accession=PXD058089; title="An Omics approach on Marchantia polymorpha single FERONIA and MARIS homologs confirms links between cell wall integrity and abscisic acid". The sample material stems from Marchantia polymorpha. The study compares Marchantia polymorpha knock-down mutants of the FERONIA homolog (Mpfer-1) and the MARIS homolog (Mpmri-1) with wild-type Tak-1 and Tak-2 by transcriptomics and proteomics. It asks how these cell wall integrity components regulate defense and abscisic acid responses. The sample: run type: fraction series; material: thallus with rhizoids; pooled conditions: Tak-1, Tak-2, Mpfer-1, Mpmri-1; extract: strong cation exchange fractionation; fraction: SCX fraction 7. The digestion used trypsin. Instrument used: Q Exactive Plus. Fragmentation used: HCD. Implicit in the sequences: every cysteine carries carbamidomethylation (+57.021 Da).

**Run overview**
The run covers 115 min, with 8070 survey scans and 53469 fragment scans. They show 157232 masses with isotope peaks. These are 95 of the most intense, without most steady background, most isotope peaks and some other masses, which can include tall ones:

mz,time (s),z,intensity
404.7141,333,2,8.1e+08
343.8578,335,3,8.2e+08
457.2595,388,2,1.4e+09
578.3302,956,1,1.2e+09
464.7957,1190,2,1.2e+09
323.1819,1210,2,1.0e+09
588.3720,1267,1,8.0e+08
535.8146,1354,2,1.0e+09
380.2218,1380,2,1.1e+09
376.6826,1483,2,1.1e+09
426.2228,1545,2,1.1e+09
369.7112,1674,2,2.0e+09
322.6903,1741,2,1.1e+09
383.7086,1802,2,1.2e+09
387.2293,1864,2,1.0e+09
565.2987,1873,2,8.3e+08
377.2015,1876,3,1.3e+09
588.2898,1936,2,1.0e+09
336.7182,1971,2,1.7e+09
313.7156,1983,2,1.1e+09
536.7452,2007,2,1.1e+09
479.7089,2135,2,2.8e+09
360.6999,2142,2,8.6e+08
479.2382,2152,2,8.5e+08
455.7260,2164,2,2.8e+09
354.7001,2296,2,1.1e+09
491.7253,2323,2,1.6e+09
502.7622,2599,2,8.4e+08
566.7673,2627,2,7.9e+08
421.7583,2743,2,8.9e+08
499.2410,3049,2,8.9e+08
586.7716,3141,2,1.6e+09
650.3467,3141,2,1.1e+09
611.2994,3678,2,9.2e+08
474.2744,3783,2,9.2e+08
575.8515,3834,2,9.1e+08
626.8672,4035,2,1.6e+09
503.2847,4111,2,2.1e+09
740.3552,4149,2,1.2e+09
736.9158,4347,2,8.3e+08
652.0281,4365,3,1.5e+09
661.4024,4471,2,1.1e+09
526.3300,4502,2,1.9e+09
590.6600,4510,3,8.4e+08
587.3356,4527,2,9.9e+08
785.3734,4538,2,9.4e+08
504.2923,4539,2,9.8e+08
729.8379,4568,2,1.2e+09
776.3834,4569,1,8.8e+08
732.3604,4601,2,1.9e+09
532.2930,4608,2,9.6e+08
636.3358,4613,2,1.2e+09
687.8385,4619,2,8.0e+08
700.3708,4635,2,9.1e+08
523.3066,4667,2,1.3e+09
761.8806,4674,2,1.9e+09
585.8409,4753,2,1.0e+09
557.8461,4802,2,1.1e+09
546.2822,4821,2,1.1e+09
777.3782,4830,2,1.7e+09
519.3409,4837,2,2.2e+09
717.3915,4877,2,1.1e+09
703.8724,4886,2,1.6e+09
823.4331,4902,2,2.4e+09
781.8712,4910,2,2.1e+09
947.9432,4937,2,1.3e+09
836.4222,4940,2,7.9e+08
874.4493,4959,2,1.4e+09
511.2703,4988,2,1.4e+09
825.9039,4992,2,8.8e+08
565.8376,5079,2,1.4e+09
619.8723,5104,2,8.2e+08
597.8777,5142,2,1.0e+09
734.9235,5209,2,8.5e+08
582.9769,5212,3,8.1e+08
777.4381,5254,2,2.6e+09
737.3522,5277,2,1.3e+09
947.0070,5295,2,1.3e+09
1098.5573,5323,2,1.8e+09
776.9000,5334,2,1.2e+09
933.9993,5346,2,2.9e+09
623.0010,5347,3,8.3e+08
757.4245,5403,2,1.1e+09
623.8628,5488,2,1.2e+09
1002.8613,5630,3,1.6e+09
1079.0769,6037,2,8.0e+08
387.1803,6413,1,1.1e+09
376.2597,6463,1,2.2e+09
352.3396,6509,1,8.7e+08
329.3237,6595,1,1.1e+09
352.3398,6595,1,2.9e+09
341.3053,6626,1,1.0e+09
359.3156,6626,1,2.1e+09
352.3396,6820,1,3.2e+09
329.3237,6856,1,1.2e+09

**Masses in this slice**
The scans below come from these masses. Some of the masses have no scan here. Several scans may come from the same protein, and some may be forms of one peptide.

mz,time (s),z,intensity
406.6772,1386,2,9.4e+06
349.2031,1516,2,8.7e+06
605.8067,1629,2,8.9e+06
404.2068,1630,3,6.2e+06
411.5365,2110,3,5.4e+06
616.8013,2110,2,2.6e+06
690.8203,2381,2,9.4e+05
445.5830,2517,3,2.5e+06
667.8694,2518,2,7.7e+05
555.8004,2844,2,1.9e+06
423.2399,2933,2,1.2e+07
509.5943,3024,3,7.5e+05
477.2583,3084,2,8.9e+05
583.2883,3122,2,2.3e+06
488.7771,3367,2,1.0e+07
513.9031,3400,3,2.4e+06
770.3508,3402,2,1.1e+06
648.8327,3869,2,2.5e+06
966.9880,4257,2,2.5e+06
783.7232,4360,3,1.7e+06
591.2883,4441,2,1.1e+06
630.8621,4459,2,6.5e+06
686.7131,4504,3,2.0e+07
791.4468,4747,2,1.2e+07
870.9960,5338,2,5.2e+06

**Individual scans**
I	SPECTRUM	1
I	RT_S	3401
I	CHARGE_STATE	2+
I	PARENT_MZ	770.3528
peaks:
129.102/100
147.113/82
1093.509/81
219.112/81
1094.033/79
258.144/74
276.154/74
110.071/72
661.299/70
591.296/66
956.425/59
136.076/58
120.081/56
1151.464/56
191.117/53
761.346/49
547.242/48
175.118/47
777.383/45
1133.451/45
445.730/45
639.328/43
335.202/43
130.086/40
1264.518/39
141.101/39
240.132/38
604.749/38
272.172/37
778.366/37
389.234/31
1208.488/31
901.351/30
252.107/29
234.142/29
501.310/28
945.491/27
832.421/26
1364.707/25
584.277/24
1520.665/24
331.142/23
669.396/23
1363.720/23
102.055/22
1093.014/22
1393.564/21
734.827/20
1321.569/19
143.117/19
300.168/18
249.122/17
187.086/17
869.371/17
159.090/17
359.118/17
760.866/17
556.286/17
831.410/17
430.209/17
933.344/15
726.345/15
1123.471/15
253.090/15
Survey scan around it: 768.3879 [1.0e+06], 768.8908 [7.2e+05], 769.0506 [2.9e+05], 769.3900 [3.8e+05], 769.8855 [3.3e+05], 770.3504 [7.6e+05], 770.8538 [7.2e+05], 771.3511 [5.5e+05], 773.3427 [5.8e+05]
Candidate sequences: {"AFLDHSDDSYIEK": "99%"}
Protein: Chloride channel protein (Mp_3g25240, A0AAF6B4L8)
Explained peaks: imm. E (102.055), imm. H (110.071), imm. F (120.081), y1-18 (129.102), y1-17 (130.086), imm. Y (136.076), y1 (147.113), a2 (191.117), b2 (219.112), internal-DH (253.090), y2-18 (258.144), y2 (276.154), y3 (389.234), y9^2+ (547.242), a5 (556.286), b5 (584.277), y10^2+ (604.749), y5 (639.328), y11^2+ (661.299), y12^2+ (734.827), precursor-18^2+ (761.346), y7 (869.371), b8 (901.351), y8 (956.425), b10-18 (1133.451), b10 (1151.464), y10 (1208.488), b11 (1264.518), y11 (1321.569), b12 (1393.564)

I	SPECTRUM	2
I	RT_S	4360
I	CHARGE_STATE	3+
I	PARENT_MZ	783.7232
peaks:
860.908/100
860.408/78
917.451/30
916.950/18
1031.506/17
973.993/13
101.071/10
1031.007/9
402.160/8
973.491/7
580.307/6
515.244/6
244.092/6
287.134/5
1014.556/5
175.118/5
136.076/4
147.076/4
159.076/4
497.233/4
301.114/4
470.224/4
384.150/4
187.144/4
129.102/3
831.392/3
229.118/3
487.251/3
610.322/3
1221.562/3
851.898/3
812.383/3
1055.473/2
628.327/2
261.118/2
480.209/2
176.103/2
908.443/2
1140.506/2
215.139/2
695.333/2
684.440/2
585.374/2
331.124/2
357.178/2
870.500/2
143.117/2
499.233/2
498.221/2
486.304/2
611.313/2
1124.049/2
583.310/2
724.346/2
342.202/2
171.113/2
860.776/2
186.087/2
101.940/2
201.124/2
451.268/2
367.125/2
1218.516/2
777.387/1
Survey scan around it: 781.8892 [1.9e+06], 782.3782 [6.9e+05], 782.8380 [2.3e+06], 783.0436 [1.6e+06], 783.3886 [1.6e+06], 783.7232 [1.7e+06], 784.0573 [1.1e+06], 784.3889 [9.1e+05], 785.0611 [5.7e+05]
Candidate sequences: {"TGQDLLPMNRPTAQEDEIYR picked at isotope +2": "90%"}
Protein: RNA helicase (AXG93_731s1040, A0A176VQJ0)
Explained peaks: imm. Q (101.071), imm. Y (136.076), b2 (159.076), y1 (175.118), internal-GQ (186.087), internal-DL-28 (201.124), internal-DL (229.118), internal-QD (244.092), b3 (287.134), internal-GQD (301.114), internal-DLL (342.202), internal-QDL (357.178), b4-18 (384.150), b4 (402.160), y3 (451.268), a5 (487.251), b5-18 (497.233), b5-17 (498.221), b5 (515.244), y4 (580.307), b6-18 (610.322), b6 (628.327), y5 (695.333), y14-17^2+ (851.898), y14^2+ (860.408), y14^2+ M+1 (860.908), y15-17^2+ (908.443), y15^2+ (916.950), y15^2+ M+1 (917.451), y16^2+ (973.491), y16^2+ M+1 (973.993), y17^2+ (1031.007), y17^2+ M+1 (1031.506), y10 (1221.562)

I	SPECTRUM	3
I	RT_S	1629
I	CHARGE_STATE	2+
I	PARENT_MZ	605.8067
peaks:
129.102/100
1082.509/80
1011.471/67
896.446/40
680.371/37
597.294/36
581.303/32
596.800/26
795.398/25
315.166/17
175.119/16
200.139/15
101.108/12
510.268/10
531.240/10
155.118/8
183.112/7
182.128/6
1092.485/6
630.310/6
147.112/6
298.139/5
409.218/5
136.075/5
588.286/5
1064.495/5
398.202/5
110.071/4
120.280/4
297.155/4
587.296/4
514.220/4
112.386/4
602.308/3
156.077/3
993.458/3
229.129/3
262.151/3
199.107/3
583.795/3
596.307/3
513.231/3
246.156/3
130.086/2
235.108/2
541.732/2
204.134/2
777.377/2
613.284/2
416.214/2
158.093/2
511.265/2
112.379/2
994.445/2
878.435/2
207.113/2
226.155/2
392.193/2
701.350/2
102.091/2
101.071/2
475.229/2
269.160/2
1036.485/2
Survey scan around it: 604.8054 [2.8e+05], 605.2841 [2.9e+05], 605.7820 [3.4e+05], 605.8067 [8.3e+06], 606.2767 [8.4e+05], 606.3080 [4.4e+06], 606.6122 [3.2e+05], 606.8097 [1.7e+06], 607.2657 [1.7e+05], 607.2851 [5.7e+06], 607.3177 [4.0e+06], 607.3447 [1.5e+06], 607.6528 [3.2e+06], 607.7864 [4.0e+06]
Candidate sequences: {"KADTDVATYAR": "99%"}
Protein: Uncharacterized protein (Mp_6g16090, A0AAF6BSK7)
Explained peaks: a1 (101.108), imm. Y (136.075), y1-17 (158.093), y1 (175.119), b2-18 (182.128), b2-17 (183.112), b2 (200.139), internal-YA-28 (207.113), y2-17 (229.129), internal-YA (235.108), y2 (246.156), b3-18 (297.155), b3-17 (298.139), b3 (315.166), y3-17 (392.193), y7^2+ (398.202), y3 (409.218), b4 (416.214), y4 (510.268), b5-18 (513.231), b5 (531.240), y5 (581.303), precursor-18^2+ (596.800), precursor-17^2+ (597.294), b6-17 (613.284), b6 (630.310), y6 (680.371), b7 (701.350), y7 (795.398), y8-18 (878.435), y8 (896.446), y9-18 (993.458), y9-17 (994.445), y9 (1011.471), b10 (1036.485), y10-18 (1064.495), y10 (1082.509)

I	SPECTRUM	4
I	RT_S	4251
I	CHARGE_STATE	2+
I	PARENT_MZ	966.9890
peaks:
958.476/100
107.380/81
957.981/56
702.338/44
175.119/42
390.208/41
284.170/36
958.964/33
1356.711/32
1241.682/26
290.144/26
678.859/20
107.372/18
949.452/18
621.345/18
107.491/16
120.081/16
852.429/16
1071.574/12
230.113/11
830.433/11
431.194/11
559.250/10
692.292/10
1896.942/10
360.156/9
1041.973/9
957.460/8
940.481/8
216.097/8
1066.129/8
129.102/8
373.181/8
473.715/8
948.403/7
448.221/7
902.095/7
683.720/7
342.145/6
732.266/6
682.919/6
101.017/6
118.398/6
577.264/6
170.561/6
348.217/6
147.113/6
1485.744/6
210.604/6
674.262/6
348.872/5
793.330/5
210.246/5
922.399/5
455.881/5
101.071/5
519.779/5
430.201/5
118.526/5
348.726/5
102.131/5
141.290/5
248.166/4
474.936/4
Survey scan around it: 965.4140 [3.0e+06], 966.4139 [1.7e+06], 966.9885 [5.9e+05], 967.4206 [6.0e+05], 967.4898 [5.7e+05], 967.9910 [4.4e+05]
Candidate sequences: unassigned

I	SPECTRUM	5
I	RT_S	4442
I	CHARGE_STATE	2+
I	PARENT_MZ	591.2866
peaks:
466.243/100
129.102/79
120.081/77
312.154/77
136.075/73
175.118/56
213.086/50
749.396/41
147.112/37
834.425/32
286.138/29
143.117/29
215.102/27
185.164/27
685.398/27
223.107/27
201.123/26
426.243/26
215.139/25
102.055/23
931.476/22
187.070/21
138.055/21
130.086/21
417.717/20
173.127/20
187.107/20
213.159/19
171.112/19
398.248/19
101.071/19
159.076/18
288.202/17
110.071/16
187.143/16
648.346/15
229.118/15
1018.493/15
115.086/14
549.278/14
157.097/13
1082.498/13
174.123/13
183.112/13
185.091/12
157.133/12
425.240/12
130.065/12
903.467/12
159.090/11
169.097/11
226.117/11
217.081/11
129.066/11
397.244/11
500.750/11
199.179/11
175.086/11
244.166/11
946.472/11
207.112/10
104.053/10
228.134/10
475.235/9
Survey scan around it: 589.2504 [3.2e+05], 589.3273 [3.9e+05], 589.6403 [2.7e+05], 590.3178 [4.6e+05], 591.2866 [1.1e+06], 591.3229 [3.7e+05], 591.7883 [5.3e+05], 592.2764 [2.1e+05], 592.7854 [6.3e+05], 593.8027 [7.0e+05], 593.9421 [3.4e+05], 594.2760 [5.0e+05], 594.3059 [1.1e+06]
Candidate sequences: {"VDAM[Oxidation]TVM[Oxidation]NIR": "99%"}
Protein: Germin-like protein (AXG93_1054s1600, A0A176WP56)
Explained peaks: imm. M (104.053), y1 (175.118), a2 (187.107), b2 (215.102), b3 (286.138), y2 (288.202), y8-18^2+ (475.235), y4 (549.278), y5 (648.346), y6-64 (685.398), y6 (749.396), y8-64 (903.467), y9-64 (1018.493), y9 (1082.498)

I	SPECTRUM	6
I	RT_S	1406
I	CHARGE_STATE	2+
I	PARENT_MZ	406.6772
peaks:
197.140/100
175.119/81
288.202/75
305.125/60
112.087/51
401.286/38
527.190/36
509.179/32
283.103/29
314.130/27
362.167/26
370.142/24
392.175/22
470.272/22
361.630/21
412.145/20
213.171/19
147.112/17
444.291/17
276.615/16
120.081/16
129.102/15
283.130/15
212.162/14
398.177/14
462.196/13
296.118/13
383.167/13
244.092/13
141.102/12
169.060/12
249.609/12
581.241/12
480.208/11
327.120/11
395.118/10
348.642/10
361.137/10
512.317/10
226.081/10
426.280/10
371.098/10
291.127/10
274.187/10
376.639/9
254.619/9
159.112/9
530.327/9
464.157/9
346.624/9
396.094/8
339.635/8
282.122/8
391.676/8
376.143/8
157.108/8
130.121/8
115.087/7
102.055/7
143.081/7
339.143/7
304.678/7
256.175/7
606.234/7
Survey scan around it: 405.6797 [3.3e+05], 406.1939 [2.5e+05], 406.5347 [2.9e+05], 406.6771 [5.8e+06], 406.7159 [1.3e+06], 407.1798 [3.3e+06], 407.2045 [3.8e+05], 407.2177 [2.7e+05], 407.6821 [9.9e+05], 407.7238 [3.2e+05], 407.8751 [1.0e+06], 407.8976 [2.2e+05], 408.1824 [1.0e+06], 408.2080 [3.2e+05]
Candidate sequences: unknown

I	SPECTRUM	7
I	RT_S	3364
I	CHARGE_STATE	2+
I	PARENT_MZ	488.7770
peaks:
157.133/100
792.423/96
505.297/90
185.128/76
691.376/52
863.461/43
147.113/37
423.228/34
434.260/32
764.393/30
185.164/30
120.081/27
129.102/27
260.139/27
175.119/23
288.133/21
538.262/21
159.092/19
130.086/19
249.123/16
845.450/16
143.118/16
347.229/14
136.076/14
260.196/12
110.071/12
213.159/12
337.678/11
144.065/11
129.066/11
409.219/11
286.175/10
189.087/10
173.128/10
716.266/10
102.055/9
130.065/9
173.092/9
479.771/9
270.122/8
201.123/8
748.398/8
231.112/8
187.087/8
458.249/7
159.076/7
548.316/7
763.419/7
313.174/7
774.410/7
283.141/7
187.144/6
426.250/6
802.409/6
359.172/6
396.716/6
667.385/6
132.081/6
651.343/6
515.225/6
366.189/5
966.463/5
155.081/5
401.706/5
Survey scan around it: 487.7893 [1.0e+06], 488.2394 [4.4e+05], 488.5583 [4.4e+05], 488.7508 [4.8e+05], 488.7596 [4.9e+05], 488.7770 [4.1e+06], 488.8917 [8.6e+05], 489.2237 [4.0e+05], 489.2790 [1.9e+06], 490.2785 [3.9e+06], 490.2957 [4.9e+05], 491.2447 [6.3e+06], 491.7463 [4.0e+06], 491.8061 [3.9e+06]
Candidate sequences: {"LATWASSIK": "99%"}
Protein: Aldehyde dehydrogenase domain-containing protein (Mp_3g17400, A0AAF6B1U3)
Explained peaks: y1-18 (129.102), y1-17 (130.086), y1 (147.113), internal-AT-18 (155.081), a2 (157.133), internal-AS (159.076), imm. W (159.092), internal-AT (173.092), internal-SI-28 (173.128), b2 (185.128), internal-SI (201.123), internal-TW-28 (260.139), y2 (260.196), internal-TW-18 (270.122), b3 (286.175), internal-TW (288.133), y6-17^2+ (337.678), y3 (347.229), internal-ATW (359.172), y7^2+ (396.716), y8-18^2+ (423.228), y4 (434.260), precursor-18^2+ (479.771), y5 (505.297), y6 (691.376), y7-18 (774.410), y7 (792.423), y8-18 (845.450), y8 (863.461)
Likely co-fragmented peptide: DTSGHMSPIEFSR/3 at m/z 488.56, with y1 (175.119), y3 (409.219), y4 (538.262), y5 (651.343), b7 (716.266), y6 (748.398)

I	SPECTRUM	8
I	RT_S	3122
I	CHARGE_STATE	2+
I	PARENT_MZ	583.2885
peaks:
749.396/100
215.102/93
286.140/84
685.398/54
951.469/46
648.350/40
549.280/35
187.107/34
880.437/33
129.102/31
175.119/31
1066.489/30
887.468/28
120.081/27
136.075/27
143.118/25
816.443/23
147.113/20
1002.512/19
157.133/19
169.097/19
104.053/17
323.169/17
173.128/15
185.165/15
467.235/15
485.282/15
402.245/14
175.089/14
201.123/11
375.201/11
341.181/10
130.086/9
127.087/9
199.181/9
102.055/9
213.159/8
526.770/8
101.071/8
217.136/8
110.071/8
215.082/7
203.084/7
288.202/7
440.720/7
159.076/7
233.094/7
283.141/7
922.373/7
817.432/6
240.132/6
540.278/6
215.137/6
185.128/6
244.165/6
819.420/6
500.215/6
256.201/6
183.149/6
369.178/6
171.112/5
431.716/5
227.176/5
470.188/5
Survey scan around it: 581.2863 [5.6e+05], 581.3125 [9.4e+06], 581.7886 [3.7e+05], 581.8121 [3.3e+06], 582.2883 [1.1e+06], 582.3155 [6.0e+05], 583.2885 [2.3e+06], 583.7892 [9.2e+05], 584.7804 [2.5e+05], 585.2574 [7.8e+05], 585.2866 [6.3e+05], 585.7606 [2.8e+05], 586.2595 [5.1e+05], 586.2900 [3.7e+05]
Compared with scan 5, the neutral mass is about 16.00 Da lighter. Shared peaks include that scan's b2, b3, y1, y2, y4, y5 and y6. Shifted by that mass: that scan's y9 to 1066.489.
Candidate sequences: {"VDAMTVM[Oxidation]NIR": "99%"}
Protein: Germin-like protein (AXG93_1054s1600, A0A176WP56)
Explained peaks: imm. M (104.053), internal-TV-28 (173.128), internal-AM-28 (175.089), y1 (175.119), a2 (187.107), internal-TV (201.123), internal-AM (203.084), internal-MT-18 (215.082), b2 (215.102), internal-MT (233.094), b3 (286.140), y2 (288.202), y6^2+ (375.201), y3 (402.245), y7-18^2+ (431.716), y7^2+ (440.720), y8-18^2+ (467.235), y4-64 (485.282), b5-18 (500.215), y4 (549.280), y5 (648.350), y6-64 (685.398), y6 (749.396), y7-64 (816.443), y7 (880.437), y8 (951.469), y9 (1066.489)

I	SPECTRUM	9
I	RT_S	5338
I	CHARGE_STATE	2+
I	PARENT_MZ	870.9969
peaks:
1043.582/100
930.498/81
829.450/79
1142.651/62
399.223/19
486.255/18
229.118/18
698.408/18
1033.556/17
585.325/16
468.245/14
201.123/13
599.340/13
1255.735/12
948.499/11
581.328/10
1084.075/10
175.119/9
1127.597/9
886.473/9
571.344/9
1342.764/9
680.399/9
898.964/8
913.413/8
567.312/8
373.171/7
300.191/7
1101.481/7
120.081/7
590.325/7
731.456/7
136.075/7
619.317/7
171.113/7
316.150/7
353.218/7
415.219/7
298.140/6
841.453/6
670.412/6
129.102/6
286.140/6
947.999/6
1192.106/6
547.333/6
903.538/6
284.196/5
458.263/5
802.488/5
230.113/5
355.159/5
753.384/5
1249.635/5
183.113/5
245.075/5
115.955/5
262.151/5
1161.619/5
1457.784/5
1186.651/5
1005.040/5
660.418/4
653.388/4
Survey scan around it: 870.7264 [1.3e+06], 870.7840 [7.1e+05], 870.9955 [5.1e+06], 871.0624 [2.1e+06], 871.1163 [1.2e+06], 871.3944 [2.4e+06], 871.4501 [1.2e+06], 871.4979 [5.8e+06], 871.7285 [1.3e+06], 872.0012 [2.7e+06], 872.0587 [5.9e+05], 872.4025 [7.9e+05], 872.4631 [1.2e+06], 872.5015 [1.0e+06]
Candidate sequences: {"LGLDSLVITPISQASAR": "99%"}
Protein: RNA helicase (AXG93_731s1040, A0A176VQJ0)
Explained peaks: b2 (171.113), y1 (175.119), internal-SL-18 (183.113), internal-SL (201.123), internal-LD (229.118), internal-ASA (230.113), b3 (284.196), internal-GLD (286.140), internal-LDS-18 (298.140), internal-SLV (300.191), internal-LDS (316.150), internal-GLDS (373.171), b4 (399.223), internal-DSLV (415.219), a5 (458.263), b5-18 (468.245), b5 (486.255), a6 (571.344), b6-18 (581.328), b6 (599.340), y6 (619.317), a7 (670.412), b7-18 (680.399), b7 (698.408), y8 (829.450), y9 (930.498), y10 (1043.582), y11 (1142.651), y12 (1255.735), y13 (1342.764), y14 (1457.784)

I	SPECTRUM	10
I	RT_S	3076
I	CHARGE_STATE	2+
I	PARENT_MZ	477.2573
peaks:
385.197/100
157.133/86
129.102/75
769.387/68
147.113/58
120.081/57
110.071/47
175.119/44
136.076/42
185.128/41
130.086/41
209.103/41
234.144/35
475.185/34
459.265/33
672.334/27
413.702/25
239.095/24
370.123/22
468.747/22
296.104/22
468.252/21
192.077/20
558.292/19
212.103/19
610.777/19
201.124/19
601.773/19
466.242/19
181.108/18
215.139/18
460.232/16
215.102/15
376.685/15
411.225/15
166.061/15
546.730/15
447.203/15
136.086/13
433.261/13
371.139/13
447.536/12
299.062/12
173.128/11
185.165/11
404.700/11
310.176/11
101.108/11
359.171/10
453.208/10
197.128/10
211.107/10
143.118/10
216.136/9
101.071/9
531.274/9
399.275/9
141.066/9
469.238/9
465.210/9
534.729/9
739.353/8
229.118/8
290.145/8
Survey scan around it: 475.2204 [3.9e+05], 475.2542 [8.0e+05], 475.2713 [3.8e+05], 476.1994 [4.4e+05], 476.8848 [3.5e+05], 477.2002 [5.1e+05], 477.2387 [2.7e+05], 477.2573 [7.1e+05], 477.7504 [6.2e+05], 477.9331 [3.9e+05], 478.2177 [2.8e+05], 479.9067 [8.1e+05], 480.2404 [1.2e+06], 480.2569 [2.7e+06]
Candidate sequences: {"LAPNFTYK": "99%"}
Protein: sterol 22-desaturase (Mp_1g00490, A0AAF6AJZ1)
Explained peaks: imm. K (101.108), imm. F (120.081), y1-18 (129.102), y1-17 (130.086), imm. Y (136.076), y1 (147.113), a2 (157.133), b2 (185.128), internal-PN (212.103), y2 (310.176), internal-PNF (359.171), y6-17^2+ (376.685), y6^2+ (385.197), y3 (411.225), precursor-18^2+ (468.252), precursor-17^2+ (468.747), y4 (558.292), y5 (672.334), y6 (769.387)

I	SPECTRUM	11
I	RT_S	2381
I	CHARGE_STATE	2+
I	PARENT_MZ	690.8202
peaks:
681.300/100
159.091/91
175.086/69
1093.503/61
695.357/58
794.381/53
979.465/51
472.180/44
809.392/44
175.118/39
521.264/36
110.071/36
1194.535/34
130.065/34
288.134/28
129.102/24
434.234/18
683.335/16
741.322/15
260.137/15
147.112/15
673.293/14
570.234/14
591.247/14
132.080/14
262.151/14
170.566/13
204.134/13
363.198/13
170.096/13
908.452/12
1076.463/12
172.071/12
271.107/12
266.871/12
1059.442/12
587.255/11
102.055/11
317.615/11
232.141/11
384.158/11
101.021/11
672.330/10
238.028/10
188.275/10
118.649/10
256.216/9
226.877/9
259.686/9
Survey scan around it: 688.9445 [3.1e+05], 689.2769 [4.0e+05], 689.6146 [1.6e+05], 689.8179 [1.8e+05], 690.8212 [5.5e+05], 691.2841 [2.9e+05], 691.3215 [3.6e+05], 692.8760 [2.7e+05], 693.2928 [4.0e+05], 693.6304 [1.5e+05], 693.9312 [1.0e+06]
Candidate sequences: {"WTNGQICSATSR": "99%"}
Protein: Aldehyde dehydrogenase domain-containing protein (Mp_3g17400, A0AAF6B1U3)
Explained peaks: imm. W (159.091), internal-NG (172.071), y1 (175.118), a2 (260.137), y2 (262.151), b2 (288.134), y3 (363.198), y4 (434.234), y5 (521.264), b5-17 (570.234), b5 (587.255), y6 (681.300), y7 (794.381), y9 (979.465), y10-17 (1076.463), y10 (1093.503), y11 (1194.535)

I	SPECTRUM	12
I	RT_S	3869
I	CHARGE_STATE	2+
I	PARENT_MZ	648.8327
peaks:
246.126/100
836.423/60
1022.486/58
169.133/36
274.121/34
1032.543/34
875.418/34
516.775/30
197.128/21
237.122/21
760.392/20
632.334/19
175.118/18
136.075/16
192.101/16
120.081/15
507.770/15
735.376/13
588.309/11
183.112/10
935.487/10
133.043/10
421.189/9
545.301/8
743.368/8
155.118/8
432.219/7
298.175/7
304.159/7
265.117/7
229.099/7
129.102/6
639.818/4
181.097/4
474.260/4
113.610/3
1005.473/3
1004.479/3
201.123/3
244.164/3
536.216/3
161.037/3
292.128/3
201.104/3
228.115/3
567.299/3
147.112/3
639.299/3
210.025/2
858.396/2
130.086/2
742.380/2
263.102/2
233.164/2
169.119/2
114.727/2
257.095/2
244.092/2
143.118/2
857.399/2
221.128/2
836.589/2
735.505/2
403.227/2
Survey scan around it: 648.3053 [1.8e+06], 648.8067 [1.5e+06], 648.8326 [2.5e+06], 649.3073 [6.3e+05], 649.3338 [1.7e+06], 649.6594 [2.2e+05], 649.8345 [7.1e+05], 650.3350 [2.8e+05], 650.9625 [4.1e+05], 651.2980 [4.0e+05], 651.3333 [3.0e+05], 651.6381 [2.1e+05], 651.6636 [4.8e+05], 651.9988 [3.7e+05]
Candidate sequences: {"YTPVTFNAVER": "99%"}
Protein: Chloride channel protein (Mp_3g25240, A0AAF6B4L8)
Explained peaks: imm. F (120.081), imm. Y (136.075), y1 (175.118), a2 (237.122), b2 (265.117), internal-TPV (298.175), y2 (304.159), y3 (403.227), y4 (474.260), y9-18^2+ (507.770), y9^2+ (516.775), y10^2+ (567.299), y5 (588.309), y6 (735.376), y7 (836.423), y8 (935.487), y9 (1032.543)
Likely co-fragmented peptide: CLFDQSLQER/2 at m/z 648.31, with b2 (274.121), b3 (421.189), y3 (432.219), b4 (536.216), y4 (545.301), y5 (632.334), y6 (760.392), y7 (875.418), y8 (1022.486)

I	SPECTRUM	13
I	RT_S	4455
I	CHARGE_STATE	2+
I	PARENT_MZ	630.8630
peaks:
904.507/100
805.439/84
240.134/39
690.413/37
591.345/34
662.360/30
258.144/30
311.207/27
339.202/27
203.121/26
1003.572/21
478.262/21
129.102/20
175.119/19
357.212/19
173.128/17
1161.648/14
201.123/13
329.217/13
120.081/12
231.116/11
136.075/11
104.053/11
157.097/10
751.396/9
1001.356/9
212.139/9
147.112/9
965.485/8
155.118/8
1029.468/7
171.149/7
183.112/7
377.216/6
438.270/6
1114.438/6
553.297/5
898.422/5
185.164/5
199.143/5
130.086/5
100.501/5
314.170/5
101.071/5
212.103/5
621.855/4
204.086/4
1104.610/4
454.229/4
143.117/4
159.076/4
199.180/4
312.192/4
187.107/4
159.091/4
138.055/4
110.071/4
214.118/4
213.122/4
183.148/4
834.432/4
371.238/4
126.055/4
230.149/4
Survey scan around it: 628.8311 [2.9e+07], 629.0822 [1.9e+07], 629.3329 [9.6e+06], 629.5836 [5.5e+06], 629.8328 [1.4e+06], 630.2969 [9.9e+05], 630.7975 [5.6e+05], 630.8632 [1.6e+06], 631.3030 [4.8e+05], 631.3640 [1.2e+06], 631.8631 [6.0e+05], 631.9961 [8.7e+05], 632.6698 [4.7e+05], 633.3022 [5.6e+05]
Candidate sequences: {"VGTVVDVLTTTR": "99%"}
Protein: Chloride channel protein (Mp_3g25240, A0AAF6B4L8)
Explained peaks: a2 (129.102), b2 (157.097), internal-GT (159.076), internal-VV-28 (171.149), internal-TV-28 (173.128), y1 (175.119), internal-TV-18 (183.112), internal-VV (199.143), internal-TV (201.123), a3 (230.149), b3-18 (240.134), b3 (258.144), internal-VVD (314.170), a4 (329.217), b4-18 (339.202), b4 (357.212), y3 (377.216), b5-18 (438.270), y4 (478.262), b6-18 (553.297), y5 (591.345), precursor-18^2+ (621.855), y6 (690.413), y7 (805.439), y8 (904.507), y9 (1003.572), y11 (1161.648)

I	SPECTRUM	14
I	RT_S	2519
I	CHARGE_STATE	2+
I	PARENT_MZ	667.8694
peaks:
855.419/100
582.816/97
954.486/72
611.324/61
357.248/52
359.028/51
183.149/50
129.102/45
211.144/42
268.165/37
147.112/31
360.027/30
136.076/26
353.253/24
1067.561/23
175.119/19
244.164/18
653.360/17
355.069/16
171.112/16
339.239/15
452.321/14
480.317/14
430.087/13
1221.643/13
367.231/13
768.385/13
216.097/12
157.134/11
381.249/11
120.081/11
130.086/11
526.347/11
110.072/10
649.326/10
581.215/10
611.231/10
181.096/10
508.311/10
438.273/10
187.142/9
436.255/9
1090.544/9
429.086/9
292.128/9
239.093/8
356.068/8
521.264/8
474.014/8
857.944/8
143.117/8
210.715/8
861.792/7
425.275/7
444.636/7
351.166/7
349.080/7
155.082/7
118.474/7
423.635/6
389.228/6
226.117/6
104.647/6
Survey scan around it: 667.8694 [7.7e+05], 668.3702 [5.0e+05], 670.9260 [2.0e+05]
Candidate sequences: {"LGPLVSDSQYKK": "99%"}
Protein: Aldehyde dehydrogenase domain-containing protein (Mp_3g17400, A0AAF6B1U3)
Explained peaks: y1-18 (129.102), y1-17 (130.086), imm. Y (136.076), a2 (143.117), y1 (147.112), internal-GP (155.082), b2 (171.112), internal-PL-28 (183.149), internal-PL (211.144), internal-SQ (216.097), b3 (268.165), internal-QY (292.128), a4 (353.253), internal-GPLV (367.231), b4 (381.249), y3 (438.273), a5 (452.321), b5 (480.317), y10^2+ (582.816), y11^2+ (611.324), y5 (653.360), y6 (768.385), y7 (855.419), y8 (954.486), y9 (1067.561), y11 (1221.643)

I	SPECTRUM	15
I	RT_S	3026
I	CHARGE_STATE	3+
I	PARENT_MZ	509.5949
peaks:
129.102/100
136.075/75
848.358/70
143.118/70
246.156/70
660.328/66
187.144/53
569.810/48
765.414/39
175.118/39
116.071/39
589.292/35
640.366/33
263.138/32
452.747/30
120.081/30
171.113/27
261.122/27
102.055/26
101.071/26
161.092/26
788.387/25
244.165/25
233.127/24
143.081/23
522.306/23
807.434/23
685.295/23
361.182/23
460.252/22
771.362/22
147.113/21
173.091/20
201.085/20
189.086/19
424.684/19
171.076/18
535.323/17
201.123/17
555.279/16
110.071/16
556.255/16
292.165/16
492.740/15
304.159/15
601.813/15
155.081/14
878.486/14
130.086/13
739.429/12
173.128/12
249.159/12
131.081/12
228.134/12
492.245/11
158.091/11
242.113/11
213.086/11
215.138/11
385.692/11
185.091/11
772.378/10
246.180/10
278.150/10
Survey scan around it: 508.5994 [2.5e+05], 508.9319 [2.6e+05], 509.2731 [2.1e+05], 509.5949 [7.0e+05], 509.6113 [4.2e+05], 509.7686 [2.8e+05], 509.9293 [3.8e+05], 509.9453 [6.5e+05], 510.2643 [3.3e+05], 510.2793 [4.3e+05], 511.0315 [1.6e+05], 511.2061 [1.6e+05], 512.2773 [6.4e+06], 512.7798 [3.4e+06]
Candidate sequences: {"STAEPYITEYKPK": "99%"}
Protein: Uncharacterized protein (AXG93_3911s1610, A0A176W356)
Explained peaks: imm. E (102.055), y1-18 (129.102), y1-17 (130.086), imm. Y (136.075), y1 (147.113), a2 (161.092), b2-18 (171.076), b2 (189.086), b3-18 (242.113), y2 (244.165), y4 (535.323), y9^2+ (569.810), y6 (765.414)
Likely co-fragmented peptide: LKAPTEVQAEVDAR/3 at m/z 509.61, with y1 (175.118), y2 (246.156), y3 (361.182), y4 (460.252), y5 (589.292), b6 (640.366), y6 (660.328), b7 (739.429), y7 (788.387)

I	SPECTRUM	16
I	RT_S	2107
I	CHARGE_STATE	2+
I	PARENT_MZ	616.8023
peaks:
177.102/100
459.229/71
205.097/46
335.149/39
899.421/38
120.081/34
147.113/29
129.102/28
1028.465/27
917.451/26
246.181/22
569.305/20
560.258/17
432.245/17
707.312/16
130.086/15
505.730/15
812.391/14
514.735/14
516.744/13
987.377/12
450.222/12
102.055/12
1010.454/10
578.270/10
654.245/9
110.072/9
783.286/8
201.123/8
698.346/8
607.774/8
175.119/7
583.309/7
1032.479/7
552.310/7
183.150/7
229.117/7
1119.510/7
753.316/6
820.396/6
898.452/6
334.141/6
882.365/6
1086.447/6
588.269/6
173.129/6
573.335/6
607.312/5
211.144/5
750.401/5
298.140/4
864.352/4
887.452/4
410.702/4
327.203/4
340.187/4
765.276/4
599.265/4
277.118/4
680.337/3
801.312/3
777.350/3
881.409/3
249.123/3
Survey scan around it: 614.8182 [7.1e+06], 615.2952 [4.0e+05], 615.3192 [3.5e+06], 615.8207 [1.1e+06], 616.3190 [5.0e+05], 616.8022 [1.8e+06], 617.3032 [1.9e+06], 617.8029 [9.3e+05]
Candidate sequences: {"ISDPLEKDCR": "99%"}
Protein: Aldehyde dehydrogenase domain-containing protein (Mp_3g17400, A0AAF6B1U3)
Explained peaks: imm. E (102.055), a2 (173.129), y1 (175.119), b2 (201.123), b3-18 (298.140), y2 (335.149), internal-PLE (340.187), y6^2+ (410.702), y7-18^2+ (450.222), y7^2+ (459.229), y8^2+ (516.744), y9^2+ (560.258), y4 (578.270), internal-PLEKD (583.309), y5 (707.312), y6 (820.396), b8 (898.452), y7 (917.451), y8 (1032.479), y9 (1119.510)

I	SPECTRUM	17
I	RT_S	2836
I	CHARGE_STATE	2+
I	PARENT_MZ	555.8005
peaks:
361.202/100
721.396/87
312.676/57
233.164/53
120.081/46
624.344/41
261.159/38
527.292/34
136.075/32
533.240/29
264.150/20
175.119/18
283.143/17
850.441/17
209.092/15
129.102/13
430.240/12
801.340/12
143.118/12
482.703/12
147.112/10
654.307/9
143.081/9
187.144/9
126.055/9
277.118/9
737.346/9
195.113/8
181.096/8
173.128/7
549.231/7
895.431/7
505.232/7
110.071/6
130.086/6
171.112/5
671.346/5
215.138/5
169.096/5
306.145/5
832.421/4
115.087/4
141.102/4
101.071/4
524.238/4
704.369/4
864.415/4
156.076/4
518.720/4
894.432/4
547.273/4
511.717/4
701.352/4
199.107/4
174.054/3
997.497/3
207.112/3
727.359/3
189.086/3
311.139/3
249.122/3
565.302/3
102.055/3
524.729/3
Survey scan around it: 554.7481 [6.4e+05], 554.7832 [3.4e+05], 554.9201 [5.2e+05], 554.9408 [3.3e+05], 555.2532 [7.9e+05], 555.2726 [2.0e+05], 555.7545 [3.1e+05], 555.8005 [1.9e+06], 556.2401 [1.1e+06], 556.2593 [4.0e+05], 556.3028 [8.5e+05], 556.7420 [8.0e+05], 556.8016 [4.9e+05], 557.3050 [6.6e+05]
Candidate sequences: {"IFEPPPPGTR": "99%"}
Protein: RNA helicase (AXG93_731s1040, A0A176VQJ0)
Explained peaks: imm. E (102.055), imm. F (120.081), y1 (175.119), internal-PP (195.113), a2 (233.164), internal-FE-28 (249.122), b2 (261.159), y5^2+ (264.150), internal-FE (277.118), y6^2+ (312.676), y7^2+ (361.202), y4 (430.240), y5 (527.292), y6 (624.344), y7-17 (704.369), y7 (721.396), y8-18 (832.421), y8 (850.441), y9 (997.497)

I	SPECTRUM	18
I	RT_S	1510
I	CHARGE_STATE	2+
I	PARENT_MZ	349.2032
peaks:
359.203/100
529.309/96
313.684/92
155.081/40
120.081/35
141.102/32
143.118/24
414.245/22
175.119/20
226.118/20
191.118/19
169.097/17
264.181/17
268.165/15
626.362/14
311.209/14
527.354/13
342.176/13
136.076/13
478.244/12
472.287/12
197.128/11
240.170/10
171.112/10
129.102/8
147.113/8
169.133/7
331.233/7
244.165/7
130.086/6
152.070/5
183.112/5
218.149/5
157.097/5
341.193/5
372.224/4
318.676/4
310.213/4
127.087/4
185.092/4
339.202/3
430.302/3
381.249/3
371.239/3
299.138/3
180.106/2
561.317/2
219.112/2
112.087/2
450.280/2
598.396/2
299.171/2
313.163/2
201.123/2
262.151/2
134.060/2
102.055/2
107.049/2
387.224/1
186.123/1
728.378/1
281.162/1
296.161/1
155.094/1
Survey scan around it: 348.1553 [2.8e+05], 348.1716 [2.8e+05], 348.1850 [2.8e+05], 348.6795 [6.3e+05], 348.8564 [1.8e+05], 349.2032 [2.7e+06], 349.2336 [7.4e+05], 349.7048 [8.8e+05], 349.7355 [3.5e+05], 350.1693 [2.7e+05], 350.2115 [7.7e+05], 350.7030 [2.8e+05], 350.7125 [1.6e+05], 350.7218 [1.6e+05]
Candidate sequences: {"APGIPSR": "99%"}
Protein: Aldehyde dehydrogenase domain-containing protein (Mp_3g17400, A0AAF6B1U3)
Explained peaks: imm. R-17 (112.087), internal-PG-28 (127.087), a2 (141.102), internal-GI-28 (143.118), internal-PG (155.081), internal-PS-28 (157.097), b2 (169.097), internal-GI (171.112), y1 (175.119), internal-PS (185.092), b3 (226.118), y2 (262.151), internal-PGI (268.165), a4 (311.209), y6^2+ (313.684), b4 (339.202), y3-18 (341.193), y3-17 (342.176), y3 (359.203), y4 (472.287), y5 (529.309), y6 (626.362)

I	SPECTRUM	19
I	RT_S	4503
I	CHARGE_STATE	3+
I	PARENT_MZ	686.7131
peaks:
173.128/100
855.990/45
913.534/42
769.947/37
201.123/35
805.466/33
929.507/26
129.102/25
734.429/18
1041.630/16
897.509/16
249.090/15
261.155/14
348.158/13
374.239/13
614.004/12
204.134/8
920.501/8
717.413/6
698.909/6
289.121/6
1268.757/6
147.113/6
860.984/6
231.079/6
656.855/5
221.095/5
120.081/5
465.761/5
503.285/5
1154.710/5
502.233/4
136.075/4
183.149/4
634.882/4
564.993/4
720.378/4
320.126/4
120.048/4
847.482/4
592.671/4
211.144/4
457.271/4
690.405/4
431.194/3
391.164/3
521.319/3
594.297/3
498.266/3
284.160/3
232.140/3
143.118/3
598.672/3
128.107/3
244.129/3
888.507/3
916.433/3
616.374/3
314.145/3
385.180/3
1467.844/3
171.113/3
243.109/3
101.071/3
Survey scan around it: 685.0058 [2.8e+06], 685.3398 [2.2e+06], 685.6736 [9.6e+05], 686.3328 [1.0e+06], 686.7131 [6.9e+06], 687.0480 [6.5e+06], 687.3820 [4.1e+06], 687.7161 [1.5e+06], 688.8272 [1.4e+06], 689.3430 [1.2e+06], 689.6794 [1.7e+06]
Candidate sequences: {"SIM[Oxidation]TAAAQNIKPVTLELGGK": "99%"}
Protein: Aldehyde dehydrogenase domain-containing protein (Mp_3g17400, A0AAF6B1U3)
Explained peaks: imm. Q (101.071), y1-18 (129.102), internal-LG-28 (143.118), y1 (147.113), internal-LG (171.113), a2 (173.128), b2 (201.123), y2 (204.134), internal-M[Oxidation]T-28 (221.095), internal-M[Oxidation]T-18 (231.079), internal-QN (243.109), y3-17 (244.129), internal-M[Oxidation]T (249.090), y3 (261.155), b3-64 (284.160), internal-AQN (314.145), internal-M[Oxidation]TA (320.126), b3 (348.158), y4 (374.239), internal-AAQN (385.180), internal-M[Oxidation]TAA (391.164), b4-18 (431.194), y9^2+ (457.271), b5-18 (502.233), y5 (503.285), y10^2+ (521.319), y12^2+ (634.882), y13^2+ (698.909), y7 (717.413), y14^2+ (734.429), y15^2+ (769.947), y16^2+ (805.466), y17-17^2+ (847.482), y17^2+ (855.990), y18-64^2+ (897.509), y9 (913.534), y18-18^2+ (920.501), y18^2+ (929.507), y10 (1041.630), y11 (1154.710), y12 (1268.757), y14 (1467.844)

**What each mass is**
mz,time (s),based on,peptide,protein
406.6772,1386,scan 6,no label,-
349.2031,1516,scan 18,APGIPSR,Aldehyde dehydrogenase domain-containing protein (A0AAF6B1U3)
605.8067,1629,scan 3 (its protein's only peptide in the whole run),KADTDVATYAR,Uncharacterized protein (A0AAF6BSK7) (rests on one peptide)
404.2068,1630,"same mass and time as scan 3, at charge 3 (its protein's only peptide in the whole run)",KADTDVATYAR,Uncharacterized protein (A0AAF6BSK7) (rests on one peptide)
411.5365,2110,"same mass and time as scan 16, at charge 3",ISDPLEKDCR,Aldehyde dehydrogenase domain-containing protein (A0AAF6B1U3)
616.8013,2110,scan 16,ISDPLEKDCR,Aldehyde dehydrogenase domain-containing protein (A0AAF6B1U3)
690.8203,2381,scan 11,WTNGQICSATSR,Aldehyde dehydrogenase domain-containing protein (A0AAF6B1U3)
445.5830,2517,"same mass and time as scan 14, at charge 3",LGPLVSDSQYKK,Aldehyde dehydrogenase domain-containing protein (A0AAF6B1U3)
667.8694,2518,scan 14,LGPLVSDSQYKK,Aldehyde dehydrogenase domain-containing protein (A0AAF6B1U3)
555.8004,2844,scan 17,IFEPPPPGTR,RNA helicase (A0A176VQJ0)
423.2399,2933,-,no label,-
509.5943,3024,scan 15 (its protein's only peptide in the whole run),STAEPYITEYKPK,Uncharacterized protein (A0A176W356) (rests on one peptide)
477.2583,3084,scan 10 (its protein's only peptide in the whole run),LAPNFTYK,sterol 22-desaturase (A0AAF6AJZ1) (rests on one peptide)
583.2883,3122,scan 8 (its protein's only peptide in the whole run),VDAMTVM[Oxidation]NIR,Germin-like protein (A0A176WP56) (rests on one peptide)
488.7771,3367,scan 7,LATWASSIK,Aldehyde dehydrogenase domain-containing protein (A0AAF6B1U3)
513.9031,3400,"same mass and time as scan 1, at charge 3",AFLDHSDDSYIEK,Chloride channel protein (A0AAF6B4L8)
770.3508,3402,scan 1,AFLDHSDDSYIEK,Chloride channel protein (A0AAF6B4L8)
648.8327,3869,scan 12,YTPVTFNAVER,Chloride channel protein (A0AAF6B4L8)
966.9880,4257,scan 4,no label,-
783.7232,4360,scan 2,TGQDLLPMNRPTAQEDEIYR picked at isotope +2,RNA helicase (A0A176VQJ0)
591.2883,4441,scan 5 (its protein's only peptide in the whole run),VDAM[Oxidation]TVM[Oxidation]NIR,Germin-like protein (A0A176WP56) (rests on one peptide)
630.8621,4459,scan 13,VGTVVDVLTTTR,Chloride channel protein (A0AAF6B4L8)
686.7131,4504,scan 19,SIM[Oxidation]TAAAQNIKPVTLELGGK,Aldehyde dehydrogenase domain-containing protein (A0AAF6B1U3)
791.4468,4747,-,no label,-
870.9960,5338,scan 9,LGLDSLVITPISQASAR,RNA helicase (A0A176VQJ0)

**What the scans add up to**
- Scans 1, 12 and 13: 3 peptides of Chloride channel protein (Mp_3g25240, A0AAF6B4L8). These scans cover residues 623-645 and 676-688 of its 792 residues.
- Scans 2, 9 and 17: 3 peptides of RNA helicase (AXG93_731s1040, A0A176VQJ0). These scans cover residues 402-421, 887-896 and 932-948 of its 1281 residues.
- Scans 7, 11, 14, 16, 18 and 19: 6 peptides of Aldehyde dehydrogenase domain-containing protein (Mp_3g17400, A0AAF6B1U3). These scans cover residues 2-8, 245-264, 288-299 and 314-344 of its 503 residues.